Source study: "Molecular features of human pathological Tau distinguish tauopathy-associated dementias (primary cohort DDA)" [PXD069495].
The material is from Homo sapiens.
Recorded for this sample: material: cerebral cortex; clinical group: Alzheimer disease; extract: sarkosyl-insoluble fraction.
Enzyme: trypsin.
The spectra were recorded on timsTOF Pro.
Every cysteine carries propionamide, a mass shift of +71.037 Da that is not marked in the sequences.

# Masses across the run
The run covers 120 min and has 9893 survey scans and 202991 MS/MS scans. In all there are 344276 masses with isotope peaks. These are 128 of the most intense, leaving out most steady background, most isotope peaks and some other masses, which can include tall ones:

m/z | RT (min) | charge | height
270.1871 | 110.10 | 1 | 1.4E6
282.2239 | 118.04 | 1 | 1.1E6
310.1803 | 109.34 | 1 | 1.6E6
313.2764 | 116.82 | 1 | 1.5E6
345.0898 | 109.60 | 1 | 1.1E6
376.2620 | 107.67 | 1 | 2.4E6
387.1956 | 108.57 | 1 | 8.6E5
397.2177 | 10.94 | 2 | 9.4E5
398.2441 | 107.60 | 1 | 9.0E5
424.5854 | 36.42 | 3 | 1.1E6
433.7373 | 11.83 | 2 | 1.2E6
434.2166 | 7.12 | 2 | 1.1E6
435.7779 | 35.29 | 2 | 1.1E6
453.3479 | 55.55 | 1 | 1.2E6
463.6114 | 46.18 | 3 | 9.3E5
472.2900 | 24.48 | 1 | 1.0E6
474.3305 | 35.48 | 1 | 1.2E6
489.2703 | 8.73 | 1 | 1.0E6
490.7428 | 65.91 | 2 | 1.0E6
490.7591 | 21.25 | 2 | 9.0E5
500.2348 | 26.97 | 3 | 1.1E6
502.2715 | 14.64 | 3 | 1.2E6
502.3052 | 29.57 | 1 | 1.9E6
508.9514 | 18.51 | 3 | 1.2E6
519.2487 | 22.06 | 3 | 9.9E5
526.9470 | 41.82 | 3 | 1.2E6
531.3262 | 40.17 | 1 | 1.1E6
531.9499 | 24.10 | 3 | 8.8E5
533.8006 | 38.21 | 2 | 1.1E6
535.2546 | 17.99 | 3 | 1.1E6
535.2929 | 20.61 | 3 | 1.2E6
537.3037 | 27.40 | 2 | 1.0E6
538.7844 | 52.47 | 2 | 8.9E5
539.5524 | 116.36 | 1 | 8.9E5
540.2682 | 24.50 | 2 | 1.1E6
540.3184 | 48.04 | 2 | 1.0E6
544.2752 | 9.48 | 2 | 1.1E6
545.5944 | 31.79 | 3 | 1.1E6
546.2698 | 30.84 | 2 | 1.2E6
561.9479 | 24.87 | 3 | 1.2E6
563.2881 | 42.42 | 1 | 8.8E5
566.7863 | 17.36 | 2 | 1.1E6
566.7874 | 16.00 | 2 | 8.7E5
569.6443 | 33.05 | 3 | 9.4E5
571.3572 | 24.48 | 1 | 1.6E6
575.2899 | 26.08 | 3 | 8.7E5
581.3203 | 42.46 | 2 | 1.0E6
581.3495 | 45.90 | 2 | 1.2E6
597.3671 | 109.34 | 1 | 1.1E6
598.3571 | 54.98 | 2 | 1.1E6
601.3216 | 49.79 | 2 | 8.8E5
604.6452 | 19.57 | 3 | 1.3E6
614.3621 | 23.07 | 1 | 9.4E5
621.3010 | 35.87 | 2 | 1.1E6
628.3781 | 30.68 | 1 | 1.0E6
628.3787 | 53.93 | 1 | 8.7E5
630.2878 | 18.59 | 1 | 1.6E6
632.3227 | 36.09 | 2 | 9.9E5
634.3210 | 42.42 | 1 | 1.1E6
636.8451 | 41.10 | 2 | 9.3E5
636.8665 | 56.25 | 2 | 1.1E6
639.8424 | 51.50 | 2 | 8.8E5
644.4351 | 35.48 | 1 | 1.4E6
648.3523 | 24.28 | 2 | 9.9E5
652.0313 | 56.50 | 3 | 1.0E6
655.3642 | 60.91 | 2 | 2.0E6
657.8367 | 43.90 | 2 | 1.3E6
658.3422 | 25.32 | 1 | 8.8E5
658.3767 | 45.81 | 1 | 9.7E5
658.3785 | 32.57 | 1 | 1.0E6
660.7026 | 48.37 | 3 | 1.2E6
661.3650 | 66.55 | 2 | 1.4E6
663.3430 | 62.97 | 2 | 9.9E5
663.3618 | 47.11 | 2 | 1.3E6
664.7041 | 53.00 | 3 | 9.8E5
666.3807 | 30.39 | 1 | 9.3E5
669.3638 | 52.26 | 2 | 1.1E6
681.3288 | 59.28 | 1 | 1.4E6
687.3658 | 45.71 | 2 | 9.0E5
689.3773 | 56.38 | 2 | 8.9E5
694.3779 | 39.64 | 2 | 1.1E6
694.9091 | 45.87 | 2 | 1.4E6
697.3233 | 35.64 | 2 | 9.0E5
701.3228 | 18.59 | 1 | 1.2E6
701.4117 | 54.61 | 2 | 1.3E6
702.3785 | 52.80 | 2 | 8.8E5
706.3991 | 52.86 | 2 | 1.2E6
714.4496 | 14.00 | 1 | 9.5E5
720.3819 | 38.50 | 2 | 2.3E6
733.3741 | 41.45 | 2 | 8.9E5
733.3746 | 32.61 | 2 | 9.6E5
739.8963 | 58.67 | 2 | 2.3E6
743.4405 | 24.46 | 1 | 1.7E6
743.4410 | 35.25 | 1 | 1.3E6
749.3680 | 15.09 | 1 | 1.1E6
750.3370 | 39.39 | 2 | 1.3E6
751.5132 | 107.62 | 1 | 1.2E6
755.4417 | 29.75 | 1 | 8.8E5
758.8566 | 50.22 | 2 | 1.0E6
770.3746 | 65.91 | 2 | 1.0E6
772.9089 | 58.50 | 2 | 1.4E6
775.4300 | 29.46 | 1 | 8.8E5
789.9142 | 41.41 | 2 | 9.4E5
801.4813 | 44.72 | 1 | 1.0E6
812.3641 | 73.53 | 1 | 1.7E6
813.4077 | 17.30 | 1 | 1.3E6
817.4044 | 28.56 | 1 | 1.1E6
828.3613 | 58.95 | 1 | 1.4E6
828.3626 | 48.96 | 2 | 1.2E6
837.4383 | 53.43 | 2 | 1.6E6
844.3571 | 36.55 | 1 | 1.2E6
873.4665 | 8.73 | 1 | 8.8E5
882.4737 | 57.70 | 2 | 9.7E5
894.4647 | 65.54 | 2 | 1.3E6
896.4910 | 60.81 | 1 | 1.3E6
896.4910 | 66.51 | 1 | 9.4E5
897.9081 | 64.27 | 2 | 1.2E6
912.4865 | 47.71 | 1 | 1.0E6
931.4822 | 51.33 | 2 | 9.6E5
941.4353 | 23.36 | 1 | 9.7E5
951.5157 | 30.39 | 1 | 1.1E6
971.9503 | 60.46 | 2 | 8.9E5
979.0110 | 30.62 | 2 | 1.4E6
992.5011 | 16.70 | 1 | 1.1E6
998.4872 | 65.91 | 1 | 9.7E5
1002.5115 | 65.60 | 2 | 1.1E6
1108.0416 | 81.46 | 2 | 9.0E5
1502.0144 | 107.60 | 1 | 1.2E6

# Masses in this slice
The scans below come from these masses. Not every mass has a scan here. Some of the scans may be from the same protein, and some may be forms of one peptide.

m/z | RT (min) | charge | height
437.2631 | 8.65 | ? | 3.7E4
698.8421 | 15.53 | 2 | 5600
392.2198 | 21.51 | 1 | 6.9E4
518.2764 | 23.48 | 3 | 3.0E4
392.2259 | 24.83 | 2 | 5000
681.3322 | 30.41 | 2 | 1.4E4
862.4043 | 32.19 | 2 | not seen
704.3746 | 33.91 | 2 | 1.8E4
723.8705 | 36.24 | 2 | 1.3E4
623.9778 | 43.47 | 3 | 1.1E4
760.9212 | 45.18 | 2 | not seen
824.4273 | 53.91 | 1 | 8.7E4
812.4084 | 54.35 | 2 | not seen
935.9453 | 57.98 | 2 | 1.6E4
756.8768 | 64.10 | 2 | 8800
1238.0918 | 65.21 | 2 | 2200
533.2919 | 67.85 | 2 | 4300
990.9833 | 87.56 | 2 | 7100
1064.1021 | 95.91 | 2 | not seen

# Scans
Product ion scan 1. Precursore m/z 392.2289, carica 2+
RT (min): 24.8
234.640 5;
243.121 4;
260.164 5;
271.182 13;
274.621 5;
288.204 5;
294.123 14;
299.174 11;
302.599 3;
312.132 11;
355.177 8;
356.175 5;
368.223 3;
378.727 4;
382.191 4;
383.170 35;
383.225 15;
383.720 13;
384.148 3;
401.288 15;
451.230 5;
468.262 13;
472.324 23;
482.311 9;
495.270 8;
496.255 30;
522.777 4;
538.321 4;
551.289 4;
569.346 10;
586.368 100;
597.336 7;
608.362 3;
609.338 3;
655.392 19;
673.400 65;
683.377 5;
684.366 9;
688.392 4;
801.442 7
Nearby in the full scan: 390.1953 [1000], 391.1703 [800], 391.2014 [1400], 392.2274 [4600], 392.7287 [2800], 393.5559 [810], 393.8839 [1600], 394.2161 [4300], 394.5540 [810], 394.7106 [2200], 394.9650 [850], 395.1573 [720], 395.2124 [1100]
Fragment annotation:
* 288.204 = y2 +LR
* 401.288 = y3 +L
* 472.324 = y4 +A
* 312.132 = b3 +HSS
* 383.170 = b4 +A
* 496.255 = b5 +L
* 609.338 = b6 +L
* 271.182 = y2-NH3
* 294.123 = b3-H2O
* 355.177 = a4
* 468.262 = a5
* 383.225 = precursor-H2O++
* 383.720 = precursor-NH3++
Candidate: HSSALLR (0.80)
From: Zinc finger protein 501 (ZNF501, Q96CX3), if the peptide is right

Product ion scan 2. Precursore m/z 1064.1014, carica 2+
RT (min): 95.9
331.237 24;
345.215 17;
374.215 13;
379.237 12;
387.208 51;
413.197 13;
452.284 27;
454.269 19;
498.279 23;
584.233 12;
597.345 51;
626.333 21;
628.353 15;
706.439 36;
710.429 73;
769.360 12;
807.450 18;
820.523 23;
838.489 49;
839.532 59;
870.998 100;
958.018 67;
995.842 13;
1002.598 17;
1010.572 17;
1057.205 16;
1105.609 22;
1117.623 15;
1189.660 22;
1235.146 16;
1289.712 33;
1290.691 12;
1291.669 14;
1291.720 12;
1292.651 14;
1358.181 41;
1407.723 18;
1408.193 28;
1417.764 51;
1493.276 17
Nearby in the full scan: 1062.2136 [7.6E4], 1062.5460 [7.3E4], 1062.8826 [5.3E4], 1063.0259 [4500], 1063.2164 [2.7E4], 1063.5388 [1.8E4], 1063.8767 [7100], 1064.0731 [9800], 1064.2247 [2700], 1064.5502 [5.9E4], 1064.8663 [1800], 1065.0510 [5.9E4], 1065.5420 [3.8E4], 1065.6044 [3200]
Fragment annotation:
* 331.237 = y3 +AIK
* 839.532 = y8
* 1002.598 = y9 +Y
* 1117.623 = y10 +D
* 1289.712 = y12 +TA
* 1417.764 = y13 +Q
* 870.998 = y16++ +PII
* 958.018 = y17++ +C
* 387.208 = b3 +VLC
* 597.345 = b5 +PI
* 710.429 = b6 +I
* 838.489 = b7 +Q
* 1010.572 = b9 +TA
* 452.284 = int(PIIQ)
* 498.279 = int(LCPI)
Candidate: VLCPIIQTADYPINLAAIK (0.99)
From: CLIP-associating protein 2 (CLASP2, O75122) (or a close relative)

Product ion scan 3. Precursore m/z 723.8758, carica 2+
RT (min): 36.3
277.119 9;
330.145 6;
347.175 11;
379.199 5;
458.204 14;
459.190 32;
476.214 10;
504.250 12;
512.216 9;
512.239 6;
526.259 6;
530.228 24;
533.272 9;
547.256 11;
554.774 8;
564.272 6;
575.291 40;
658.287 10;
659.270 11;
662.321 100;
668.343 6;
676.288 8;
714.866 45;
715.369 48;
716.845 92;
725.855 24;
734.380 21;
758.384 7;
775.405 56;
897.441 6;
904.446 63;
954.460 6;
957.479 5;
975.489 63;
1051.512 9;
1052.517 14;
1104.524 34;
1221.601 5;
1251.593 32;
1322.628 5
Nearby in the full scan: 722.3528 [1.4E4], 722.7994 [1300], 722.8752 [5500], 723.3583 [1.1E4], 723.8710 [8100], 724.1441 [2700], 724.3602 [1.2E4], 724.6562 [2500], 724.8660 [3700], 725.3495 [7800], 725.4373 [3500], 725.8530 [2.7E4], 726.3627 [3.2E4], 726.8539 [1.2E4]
Fragment annotation:
* 564.272 = y5
* 734.380 = y7 +GI
* 897.441 = y8 +Y
* 954.460 = y9 +G
* 1051.512 = y10 +P
* 526.259 = y10++
* 554.774 = y11++ +G
* 379.199 = b4-NH3
* 533.272 = b6-NH3
* 714.866 = precursor-H2O++
* 715.369 = precursor-H2O++ isotope
Candidate: QPLGPGYGISQSSR (0.95)
From: a variant or close relative of CLIP-associating protein 2 (CLASP2, O75122)

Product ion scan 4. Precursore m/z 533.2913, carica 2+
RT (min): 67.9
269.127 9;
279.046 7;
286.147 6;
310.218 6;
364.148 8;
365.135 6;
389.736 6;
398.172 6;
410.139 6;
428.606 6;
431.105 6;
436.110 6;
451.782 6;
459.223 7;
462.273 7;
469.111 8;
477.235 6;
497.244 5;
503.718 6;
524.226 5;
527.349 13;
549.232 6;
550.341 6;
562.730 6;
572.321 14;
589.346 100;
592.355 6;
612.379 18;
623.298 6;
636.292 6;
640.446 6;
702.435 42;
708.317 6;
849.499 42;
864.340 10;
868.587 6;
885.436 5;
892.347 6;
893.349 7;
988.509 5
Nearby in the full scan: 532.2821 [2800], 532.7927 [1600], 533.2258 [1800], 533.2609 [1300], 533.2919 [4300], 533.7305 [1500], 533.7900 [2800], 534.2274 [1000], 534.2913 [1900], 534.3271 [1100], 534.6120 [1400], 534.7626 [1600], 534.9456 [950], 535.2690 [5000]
Fragment annotation:
* 589.346 = y5
* 702.435 = y6 +I
* 849.499 = y7 +F
* 364.148 = b3 +SEF
* 477.235 = b4 +I
* 572.321 = y5-NH3
* 459.223 = b4-H2O
Candidate: SEFIPAVFR (0.65)
From: WASH complex subunit 5 (WASHC5, Q12768), if the peptide is right

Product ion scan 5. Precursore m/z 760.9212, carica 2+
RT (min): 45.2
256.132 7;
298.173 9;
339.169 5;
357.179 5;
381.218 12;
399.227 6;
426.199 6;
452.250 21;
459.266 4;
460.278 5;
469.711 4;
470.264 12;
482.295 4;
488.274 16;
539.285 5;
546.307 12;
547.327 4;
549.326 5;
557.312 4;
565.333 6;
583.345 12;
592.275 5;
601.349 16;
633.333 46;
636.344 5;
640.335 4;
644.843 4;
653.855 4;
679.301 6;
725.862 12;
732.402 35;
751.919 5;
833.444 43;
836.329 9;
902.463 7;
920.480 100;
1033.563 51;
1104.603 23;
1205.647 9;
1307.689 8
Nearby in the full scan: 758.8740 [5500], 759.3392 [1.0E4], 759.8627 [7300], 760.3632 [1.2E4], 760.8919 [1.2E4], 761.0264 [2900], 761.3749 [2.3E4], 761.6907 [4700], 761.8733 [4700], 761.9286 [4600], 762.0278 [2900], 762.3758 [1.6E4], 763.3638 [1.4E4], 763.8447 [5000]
Fragment annotation:
* 459.266 = y4
* 546.307 = y5 +S
* 633.333 = y6 +S
* 732.402 = y7 +V
* 833.444 = y8 +T
* 920.480 = y9 +S
* 1033.563 = y10 +L
* 1104.603 = y11 +A
* 1205.647 = y12 +T
* 653.855 = y13++ +T
* 488.274 = b5
* 601.349 = b6 +L
* 902.463 = y9-H2O
* 644.843 = y13-H2O++
* 298.173 = b3-H2O
* 399.227 = b4-H2O
* 470.264 = b5-H2O
* 583.345 = b6-H2O
* 460.278 = a5
* 751.919 = precursor-H2O++
Candidate: LTTTALSTVSSGVQR (0.99)
From: CLIP-associating protein 2 (CLASP2, O75122)

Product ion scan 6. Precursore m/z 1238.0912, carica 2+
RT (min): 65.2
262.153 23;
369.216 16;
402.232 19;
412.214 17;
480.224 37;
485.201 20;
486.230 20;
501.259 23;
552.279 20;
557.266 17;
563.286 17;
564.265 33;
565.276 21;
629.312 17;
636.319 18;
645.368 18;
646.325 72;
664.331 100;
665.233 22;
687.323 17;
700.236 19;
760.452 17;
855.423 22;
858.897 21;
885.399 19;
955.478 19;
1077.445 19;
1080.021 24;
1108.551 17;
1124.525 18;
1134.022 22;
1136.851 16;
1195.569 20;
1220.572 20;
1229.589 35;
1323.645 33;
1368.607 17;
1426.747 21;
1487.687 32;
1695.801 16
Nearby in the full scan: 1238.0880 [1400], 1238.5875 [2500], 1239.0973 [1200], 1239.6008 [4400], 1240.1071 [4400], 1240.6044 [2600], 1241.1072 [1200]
Fragment annotation:
* 262.153 = y2 +SR
* 564.265 = y5 +SQS
* 1108.551 = y11
* 1195.569 = y12 +S
* 1323.645 = y14 +GA
* 1080.021 = y21++
* 664.331 = b7
* 412.214 = b5-H2O
* 646.325 = b7-H2O
* 1229.589 = precursor-NH3++
Candidate: STGALYAPEVYGASGPGYGISQSSR (0.90)
From: CLIP-associating protein 2 (CLASP2, O75122)

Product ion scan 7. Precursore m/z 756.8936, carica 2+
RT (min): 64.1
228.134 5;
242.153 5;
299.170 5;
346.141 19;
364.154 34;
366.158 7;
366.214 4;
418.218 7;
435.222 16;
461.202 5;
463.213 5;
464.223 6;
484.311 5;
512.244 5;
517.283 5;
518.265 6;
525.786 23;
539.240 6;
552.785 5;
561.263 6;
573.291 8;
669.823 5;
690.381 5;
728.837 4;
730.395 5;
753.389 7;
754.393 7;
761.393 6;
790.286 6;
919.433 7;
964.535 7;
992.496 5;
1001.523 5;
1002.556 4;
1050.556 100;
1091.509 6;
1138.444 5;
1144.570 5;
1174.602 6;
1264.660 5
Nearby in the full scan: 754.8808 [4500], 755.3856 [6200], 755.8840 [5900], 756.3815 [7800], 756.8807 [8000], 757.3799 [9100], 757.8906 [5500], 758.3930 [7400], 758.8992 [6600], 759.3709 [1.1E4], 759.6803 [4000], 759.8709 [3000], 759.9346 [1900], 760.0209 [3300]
Fragment annotation:
* 512.244 = y4
* 753.389 = y6 +QI
* 1050.556 = y9 +PSI
* 525.786 = y9++
* 1264.660 = y11 +DV
* 364.154 = b3 +FTD
* 463.213 = b4 +V
* 1001.523 = b9
* 346.141 = b3-H2O
* 435.222 = a4
Candidate: FTDVPSIQIYSSR (0.80)
From: CLIP-associating protein 2 (CLASP2, O75122), if the peptide is right

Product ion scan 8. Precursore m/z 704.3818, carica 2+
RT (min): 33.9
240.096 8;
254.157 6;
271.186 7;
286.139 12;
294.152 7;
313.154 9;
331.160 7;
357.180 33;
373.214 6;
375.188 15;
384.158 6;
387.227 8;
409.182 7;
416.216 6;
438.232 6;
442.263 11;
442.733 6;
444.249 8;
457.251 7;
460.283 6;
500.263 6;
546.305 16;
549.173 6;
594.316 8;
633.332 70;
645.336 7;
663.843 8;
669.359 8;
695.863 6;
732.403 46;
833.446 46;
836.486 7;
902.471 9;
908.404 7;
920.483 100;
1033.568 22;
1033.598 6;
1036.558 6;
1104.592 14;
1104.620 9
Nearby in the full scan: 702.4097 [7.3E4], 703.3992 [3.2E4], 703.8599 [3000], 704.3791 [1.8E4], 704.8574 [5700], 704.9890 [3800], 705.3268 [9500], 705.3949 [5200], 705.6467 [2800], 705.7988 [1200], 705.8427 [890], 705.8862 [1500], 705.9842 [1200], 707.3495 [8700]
Compared with scan 5, the neutral mass is about 113.08 Da lighter. Recurring here: scan 5's y5, y6, y7, y8, y9, y10 and y11. Moved by the same mass: scan 5's b5 to 375.188 (b4 here).
Fragment annotation:
* 546.305 = y5
* 633.332 = y6 +S
* 732.403 = y7 +V
* 833.446 = y8 +T
* 920.483 = y9 +S
* 1033.568 = y10 +L
* 1104.592 = y11 +A
* 375.188 = b4
* 902.471 = y9-H2O
* 594.316 = y12-H2O++
* 645.336 = y13-NH3++
* 286.139 = b3-H2O
* 357.180 = b4-H2O
* 695.863 = precursor-NH3++
* 331.160 = int(VSSG)
* 387.227 = int(TTAL)
Candidate: TTTALSTVSSGVQR (0.99)
From: CLIP-associating protein 2 (CLASP2, O75122)

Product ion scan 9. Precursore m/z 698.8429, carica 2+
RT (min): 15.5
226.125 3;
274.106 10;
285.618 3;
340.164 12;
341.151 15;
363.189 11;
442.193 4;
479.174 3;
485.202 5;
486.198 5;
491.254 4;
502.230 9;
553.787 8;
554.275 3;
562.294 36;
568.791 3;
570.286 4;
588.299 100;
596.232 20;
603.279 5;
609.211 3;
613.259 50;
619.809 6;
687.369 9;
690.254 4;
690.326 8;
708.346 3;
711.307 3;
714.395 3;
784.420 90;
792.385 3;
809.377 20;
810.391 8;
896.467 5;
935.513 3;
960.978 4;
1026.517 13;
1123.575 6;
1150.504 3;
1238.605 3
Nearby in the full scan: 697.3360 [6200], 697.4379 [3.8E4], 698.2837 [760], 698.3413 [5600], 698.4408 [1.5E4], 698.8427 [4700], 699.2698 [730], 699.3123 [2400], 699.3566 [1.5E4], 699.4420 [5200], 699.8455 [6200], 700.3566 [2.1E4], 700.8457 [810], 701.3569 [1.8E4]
Fragment annotation:
* 363.189 = y3 +DTK
* 491.254 = y4 +Q
* 588.299 = y5 +P
* 687.369 = y6 +V
* 784.420 = y7 +P
* 1026.517 = y9 +NQ
* 1123.575 = y10 +P
* 562.294 = y10++
* 1238.605 = y11 +D
* 619.809 = y11++
* 274.106 = b3 +TGD
* 485.202 = b5 +PN
* 613.259 = b6 +Q
* 809.377 = b8 +PV
* 570.286 = y5-H2O
* 553.787 = y10-NH3++
* 596.232 = b6-NH3
* 690.326 = precursor-NH3++
* 340.164 = int(PNQ)
* 442.193 = int(PQDT)
Candidate: TGDPNQPVPQDTK (0.99)
From: Neuroligin-1 (NLGN1, Q8N2Q7) (or a close relative)

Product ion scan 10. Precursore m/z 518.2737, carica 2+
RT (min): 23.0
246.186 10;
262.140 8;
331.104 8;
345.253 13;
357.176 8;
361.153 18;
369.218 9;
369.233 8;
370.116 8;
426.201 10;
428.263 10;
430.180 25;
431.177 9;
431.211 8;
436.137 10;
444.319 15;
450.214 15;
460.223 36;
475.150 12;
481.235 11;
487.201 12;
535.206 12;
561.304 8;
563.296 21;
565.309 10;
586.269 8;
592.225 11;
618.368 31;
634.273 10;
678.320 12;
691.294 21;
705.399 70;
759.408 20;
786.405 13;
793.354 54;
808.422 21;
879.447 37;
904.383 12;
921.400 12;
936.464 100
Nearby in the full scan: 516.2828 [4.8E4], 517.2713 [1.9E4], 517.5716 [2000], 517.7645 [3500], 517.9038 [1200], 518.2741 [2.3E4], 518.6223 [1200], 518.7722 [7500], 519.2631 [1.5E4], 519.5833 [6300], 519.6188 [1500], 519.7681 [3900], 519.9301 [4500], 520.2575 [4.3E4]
Fragment annotation:
* 246.186 = y2 +VK
* 345.253 = y3 +V
* 444.319 = y4 +V
* 618.368 = y5 +C
* 705.399 = y6 +S
* 879.447 = y7 +C
* 936.464 = y8 +G
* 592.225 = b5
* 691.294 = b6 +V
* 460.223 = y8-NH3++
* 436.137 = int(CSC)
* 535.206 = int(CSCV)
Candidate: VGCSCVVVK (0.99)
From: Small ribosomal subunit protein eS12 (RPS12, P25398)

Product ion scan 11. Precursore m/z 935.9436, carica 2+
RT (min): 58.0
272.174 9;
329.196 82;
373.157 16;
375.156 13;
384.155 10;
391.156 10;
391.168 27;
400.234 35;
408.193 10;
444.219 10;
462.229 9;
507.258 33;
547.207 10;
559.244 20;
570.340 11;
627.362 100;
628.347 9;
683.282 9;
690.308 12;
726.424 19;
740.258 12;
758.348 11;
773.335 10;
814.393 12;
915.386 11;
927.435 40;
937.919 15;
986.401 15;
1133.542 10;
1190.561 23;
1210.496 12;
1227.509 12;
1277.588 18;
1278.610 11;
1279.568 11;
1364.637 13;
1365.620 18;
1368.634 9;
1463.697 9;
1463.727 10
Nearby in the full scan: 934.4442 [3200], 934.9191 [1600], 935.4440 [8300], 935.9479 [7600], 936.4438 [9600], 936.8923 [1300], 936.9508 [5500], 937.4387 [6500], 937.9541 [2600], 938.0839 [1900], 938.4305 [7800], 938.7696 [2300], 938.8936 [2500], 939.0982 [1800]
Fragment annotation:
* 329.196 = y3 +PGR
* 400.234 = y4 +A
* 570.340 = y6 +GL
* 627.362 = y7 +G
* 726.424 = y8 +V
* 1133.542 = y11 +EM[+15.9949]M
* 1190.561 = y12 +G
* 1277.588 = y13 +S
* 1364.637 = y14 +S
* 1463.697 = y15 +V
* 408.193 = b3 +R[+0.9840]SY
* 507.258 = b4 +V
* 391.156 = b3-NH3
* 1227.509 = b11-NH3
* 927.435 = precursor-NH3++
Candidate: R[+0.9840]SYVSSGEM[+15.9949]MVGGLAPGR (0.60); alternatively R[+0.9840]SYVSSGEMM[+15.9949]VGGLAPGR (0.25)
Same sequence; the site is what is uncertain.
From: Glial fibrillary acidic protein (GFAP, P14136)

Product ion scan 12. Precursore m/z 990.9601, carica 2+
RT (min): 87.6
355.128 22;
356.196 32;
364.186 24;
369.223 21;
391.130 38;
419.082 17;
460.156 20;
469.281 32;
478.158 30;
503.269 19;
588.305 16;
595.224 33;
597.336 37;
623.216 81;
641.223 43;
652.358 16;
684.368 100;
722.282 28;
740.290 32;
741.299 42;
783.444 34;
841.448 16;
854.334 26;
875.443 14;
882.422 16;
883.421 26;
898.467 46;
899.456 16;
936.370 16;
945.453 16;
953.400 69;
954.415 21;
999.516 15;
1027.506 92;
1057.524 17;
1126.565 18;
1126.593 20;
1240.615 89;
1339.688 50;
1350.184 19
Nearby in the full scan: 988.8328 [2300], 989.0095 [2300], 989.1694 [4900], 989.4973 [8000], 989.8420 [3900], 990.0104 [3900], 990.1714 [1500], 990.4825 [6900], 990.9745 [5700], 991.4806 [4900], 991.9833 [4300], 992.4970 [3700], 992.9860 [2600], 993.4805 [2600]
Fragment annotation:
* 899.456 = y7
* 1027.506 = y8 +Q
* 954.415 = b8
* 882.422 = y7-NH3
Candidate: HVM[+15.9949]QQGEQQQIPDPCR (0.60)
From: Maestro heat-like repeat-containing protein family member 2B (MROH2B, Q7Z745), if the peptide is right

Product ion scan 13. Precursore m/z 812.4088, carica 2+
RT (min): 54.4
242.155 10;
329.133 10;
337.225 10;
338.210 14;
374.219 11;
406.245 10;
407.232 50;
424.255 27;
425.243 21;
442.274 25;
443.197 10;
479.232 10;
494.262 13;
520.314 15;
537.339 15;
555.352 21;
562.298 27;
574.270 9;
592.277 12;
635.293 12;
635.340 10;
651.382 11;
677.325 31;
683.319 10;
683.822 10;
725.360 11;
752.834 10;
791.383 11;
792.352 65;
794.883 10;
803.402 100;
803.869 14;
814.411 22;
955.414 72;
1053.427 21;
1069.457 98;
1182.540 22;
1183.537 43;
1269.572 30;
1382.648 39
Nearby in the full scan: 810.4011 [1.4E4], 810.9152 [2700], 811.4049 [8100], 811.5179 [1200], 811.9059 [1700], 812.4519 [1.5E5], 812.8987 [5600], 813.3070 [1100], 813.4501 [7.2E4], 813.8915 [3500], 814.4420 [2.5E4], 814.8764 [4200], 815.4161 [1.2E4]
Fragment annotation:
* 374.219 = y4
* 562.298 = y6 +ST
* 677.325 = y7 +D
* 792.352 = y8 +D
* 955.414 = y9 +Y
* 1069.457 = y10 +N
* 1182.540 = y11 +L
* 1269.572 = y12 +S
* 635.293 = y12++
* 1382.648 = y13 +L
* 442.274 = b4
* 555.352 = b5 +L
* 683.319 = y13-NH3++
* 337.225 = b3-H2O
* 338.210 = b3-NH3
* 424.255 = b4-H2O
* 425.243 = b4-NH3
* 537.339 = b5-H2O
* 651.382 = b6-H2O
* 803.402 = precursor-H2O++
* 683.822 = y13-NH3++ isotope
Candidate: QILSLNYDDSTAAGR (0.99)
From: WASH complex subunit 5 (WASHC5, Q12768)

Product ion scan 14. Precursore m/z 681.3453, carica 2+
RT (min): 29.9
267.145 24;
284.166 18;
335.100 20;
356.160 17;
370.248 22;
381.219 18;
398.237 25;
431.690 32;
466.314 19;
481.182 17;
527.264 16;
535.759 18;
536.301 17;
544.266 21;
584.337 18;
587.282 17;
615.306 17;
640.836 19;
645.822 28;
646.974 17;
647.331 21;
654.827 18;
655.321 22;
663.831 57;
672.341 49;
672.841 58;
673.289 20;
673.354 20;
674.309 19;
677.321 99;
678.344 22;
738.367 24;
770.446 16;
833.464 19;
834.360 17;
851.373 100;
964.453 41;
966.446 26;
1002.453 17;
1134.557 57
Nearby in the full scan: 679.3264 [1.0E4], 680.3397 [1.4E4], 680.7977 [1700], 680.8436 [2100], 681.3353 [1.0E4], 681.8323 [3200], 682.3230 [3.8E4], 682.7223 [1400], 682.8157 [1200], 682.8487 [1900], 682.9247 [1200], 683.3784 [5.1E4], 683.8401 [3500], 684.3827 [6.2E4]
Fragment annotation:
* 677.321 = y6
* 851.373 = y7 +C
* 964.453 = y8 +I
* 1134.557 = y10 +GI
* 398.237 = b4
* 267.145 = b3-H2O
* 370.248 = a4
* 672.341 = precursor-H2O++
* 672.841 = precursor-H2O++ isotope
Candidate: QVGIICGQESTR (0.90)
From: TGF-beta-activated kinase 1 and MAP3K7-binding protein 1 (TAB1, Q15750)

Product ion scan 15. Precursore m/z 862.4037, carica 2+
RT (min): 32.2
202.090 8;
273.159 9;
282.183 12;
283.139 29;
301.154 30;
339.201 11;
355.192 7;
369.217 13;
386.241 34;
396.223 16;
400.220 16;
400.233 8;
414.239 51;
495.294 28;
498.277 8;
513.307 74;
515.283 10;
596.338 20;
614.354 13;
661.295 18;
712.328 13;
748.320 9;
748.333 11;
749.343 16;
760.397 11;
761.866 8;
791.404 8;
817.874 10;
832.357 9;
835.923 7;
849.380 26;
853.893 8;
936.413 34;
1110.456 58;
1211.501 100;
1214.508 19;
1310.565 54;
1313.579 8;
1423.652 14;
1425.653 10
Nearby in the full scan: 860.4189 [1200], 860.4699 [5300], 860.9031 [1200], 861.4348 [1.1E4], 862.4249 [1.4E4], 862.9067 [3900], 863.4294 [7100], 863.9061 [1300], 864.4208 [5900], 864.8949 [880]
Fragment annotation:
* 661.295 = y5
* 748.333 = y6 +S
* 849.380 = y7 +T
* 936.413 = y8 +S
* 1110.456 = y9 +C
* 1211.501 = y10 +T
* 1310.565 = y11 +V
* 1423.652 = y12 +L
* 712.328 = y12++
* 761.866 = y13++ +V
* 301.154 = b4
* 414.239 = b5 +L
* 513.307 = b6 +V
* 614.354 = b7 +T
* 355.192 = y3-NH3
* 832.357 = y7-NH3
* 283.139 = b4-H2O
* 396.223 = b5-H2O
* 495.294 = b6-H2O
* 596.338 = b7-H2O
* 273.159 = a4
* 386.241 = a5
* 853.893 = precursor-NH3++
Candidate: GGSVLVTCSTSCDQPK (0.99)
From: Intercellular adhesion molecule 1 (ICAM1, P05362)

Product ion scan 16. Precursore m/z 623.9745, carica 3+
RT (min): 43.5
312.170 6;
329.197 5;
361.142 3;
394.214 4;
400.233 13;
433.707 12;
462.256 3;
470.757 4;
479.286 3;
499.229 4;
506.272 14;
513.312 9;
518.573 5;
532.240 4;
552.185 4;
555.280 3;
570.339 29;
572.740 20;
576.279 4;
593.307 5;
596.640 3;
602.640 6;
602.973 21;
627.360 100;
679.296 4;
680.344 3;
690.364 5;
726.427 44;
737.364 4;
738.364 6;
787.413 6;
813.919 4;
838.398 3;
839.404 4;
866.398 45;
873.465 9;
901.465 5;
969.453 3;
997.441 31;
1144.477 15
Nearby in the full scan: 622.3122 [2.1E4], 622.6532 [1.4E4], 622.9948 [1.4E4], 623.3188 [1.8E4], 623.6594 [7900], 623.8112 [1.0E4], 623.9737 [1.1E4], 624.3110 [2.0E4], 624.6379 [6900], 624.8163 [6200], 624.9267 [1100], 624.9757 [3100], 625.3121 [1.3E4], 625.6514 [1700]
Fragment annotation:
* 329.197 = y3 +PGR
* 400.233 = y4 +A
* 513.312 = y5 +L
* 570.339 = y6 +G
* 627.360 = y7 +G
* 726.427 = y8 +V
* 873.465 = y9 +M[+15.9949]
* 506.272 = b4
* 593.307 = b5 +S
* 680.344 = b6 +S
* 737.364 = b7 +G
* 866.398 = b8 +E
* 433.707 = b8++
* 997.441 = b9 +M
* 499.229 = b9++
* 1144.477 = b10 +M[+15.9949]
* 572.740 = b10++
* 679.296 = b13++ +VGG
* 312.170 = y3-NH3
* 576.279 = b5-NH3
* 839.404 = b17-H2O++
* 969.453 = a9
* 602.640 = precursor-CH4SO+++
Candidate: RSYVSSGEMM[+15.9949]VGGLAPGR (0.99)
From: Glial fibrillary acidic protein (GFAP, P14136)

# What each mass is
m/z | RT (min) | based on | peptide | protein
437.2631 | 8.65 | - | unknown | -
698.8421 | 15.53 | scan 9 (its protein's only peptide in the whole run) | TGDPNQPVPQDTK | NLGN1 (or a close relative) (rests on one peptide)
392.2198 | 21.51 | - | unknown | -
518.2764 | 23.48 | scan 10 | VGCSCVVVK | RPS12
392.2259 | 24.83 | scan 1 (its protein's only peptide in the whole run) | HSSALLR (uncertain) | ZNF501, if the peptide is right (rests on one peptide)
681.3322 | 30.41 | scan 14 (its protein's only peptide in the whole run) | QVGIICGQESTR | TAB1 (rests on one peptide)
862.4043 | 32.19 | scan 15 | GGSVLVTCSTSCDQPK | ICAM1
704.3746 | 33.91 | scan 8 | TTTALSTVSSGVQR | CLASP2
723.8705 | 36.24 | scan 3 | QPLGPGYGISQSSR | a variant or close relative of CLASP2
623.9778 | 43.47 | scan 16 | RSYVSSGEMM[+15.9949]VGGLAPGR | GFAP
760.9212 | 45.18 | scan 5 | LTTTALSTVSSGVQR | CLASP2
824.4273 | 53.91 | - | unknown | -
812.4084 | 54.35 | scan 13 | QILSLNYDDSTAAGR | WASHC5
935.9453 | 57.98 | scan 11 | R[+0.9840]SYVSSGEM[+15.9949]MVGGLAPGR (site uncertain) | GFAP
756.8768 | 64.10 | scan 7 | FTDVPSIQIYSSR (uncertain) | CLASP2, if the peptide is right
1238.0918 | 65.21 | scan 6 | STGALYAPEVYGASGPGYGISQSSR | CLASP2
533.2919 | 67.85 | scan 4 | SEFIPAVFR (uncertain) | WASHC5, if the peptide is right
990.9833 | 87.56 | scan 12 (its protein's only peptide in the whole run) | HVM[+15.9949]QQGEQQQIPDPCR (uncertain) | MROH2B, if the peptide is right (rests on one peptide)
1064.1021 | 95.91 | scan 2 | VLCPIIQTADYPINLAAIK | CLASP2 (or a close relative)

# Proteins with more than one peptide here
- Scans 2, 3, 5, 6 and 8: 5 peptides of CLIP-associating protein 2 (CLASP2, O75122) or of its close relatives. Scan 7 may belong here too.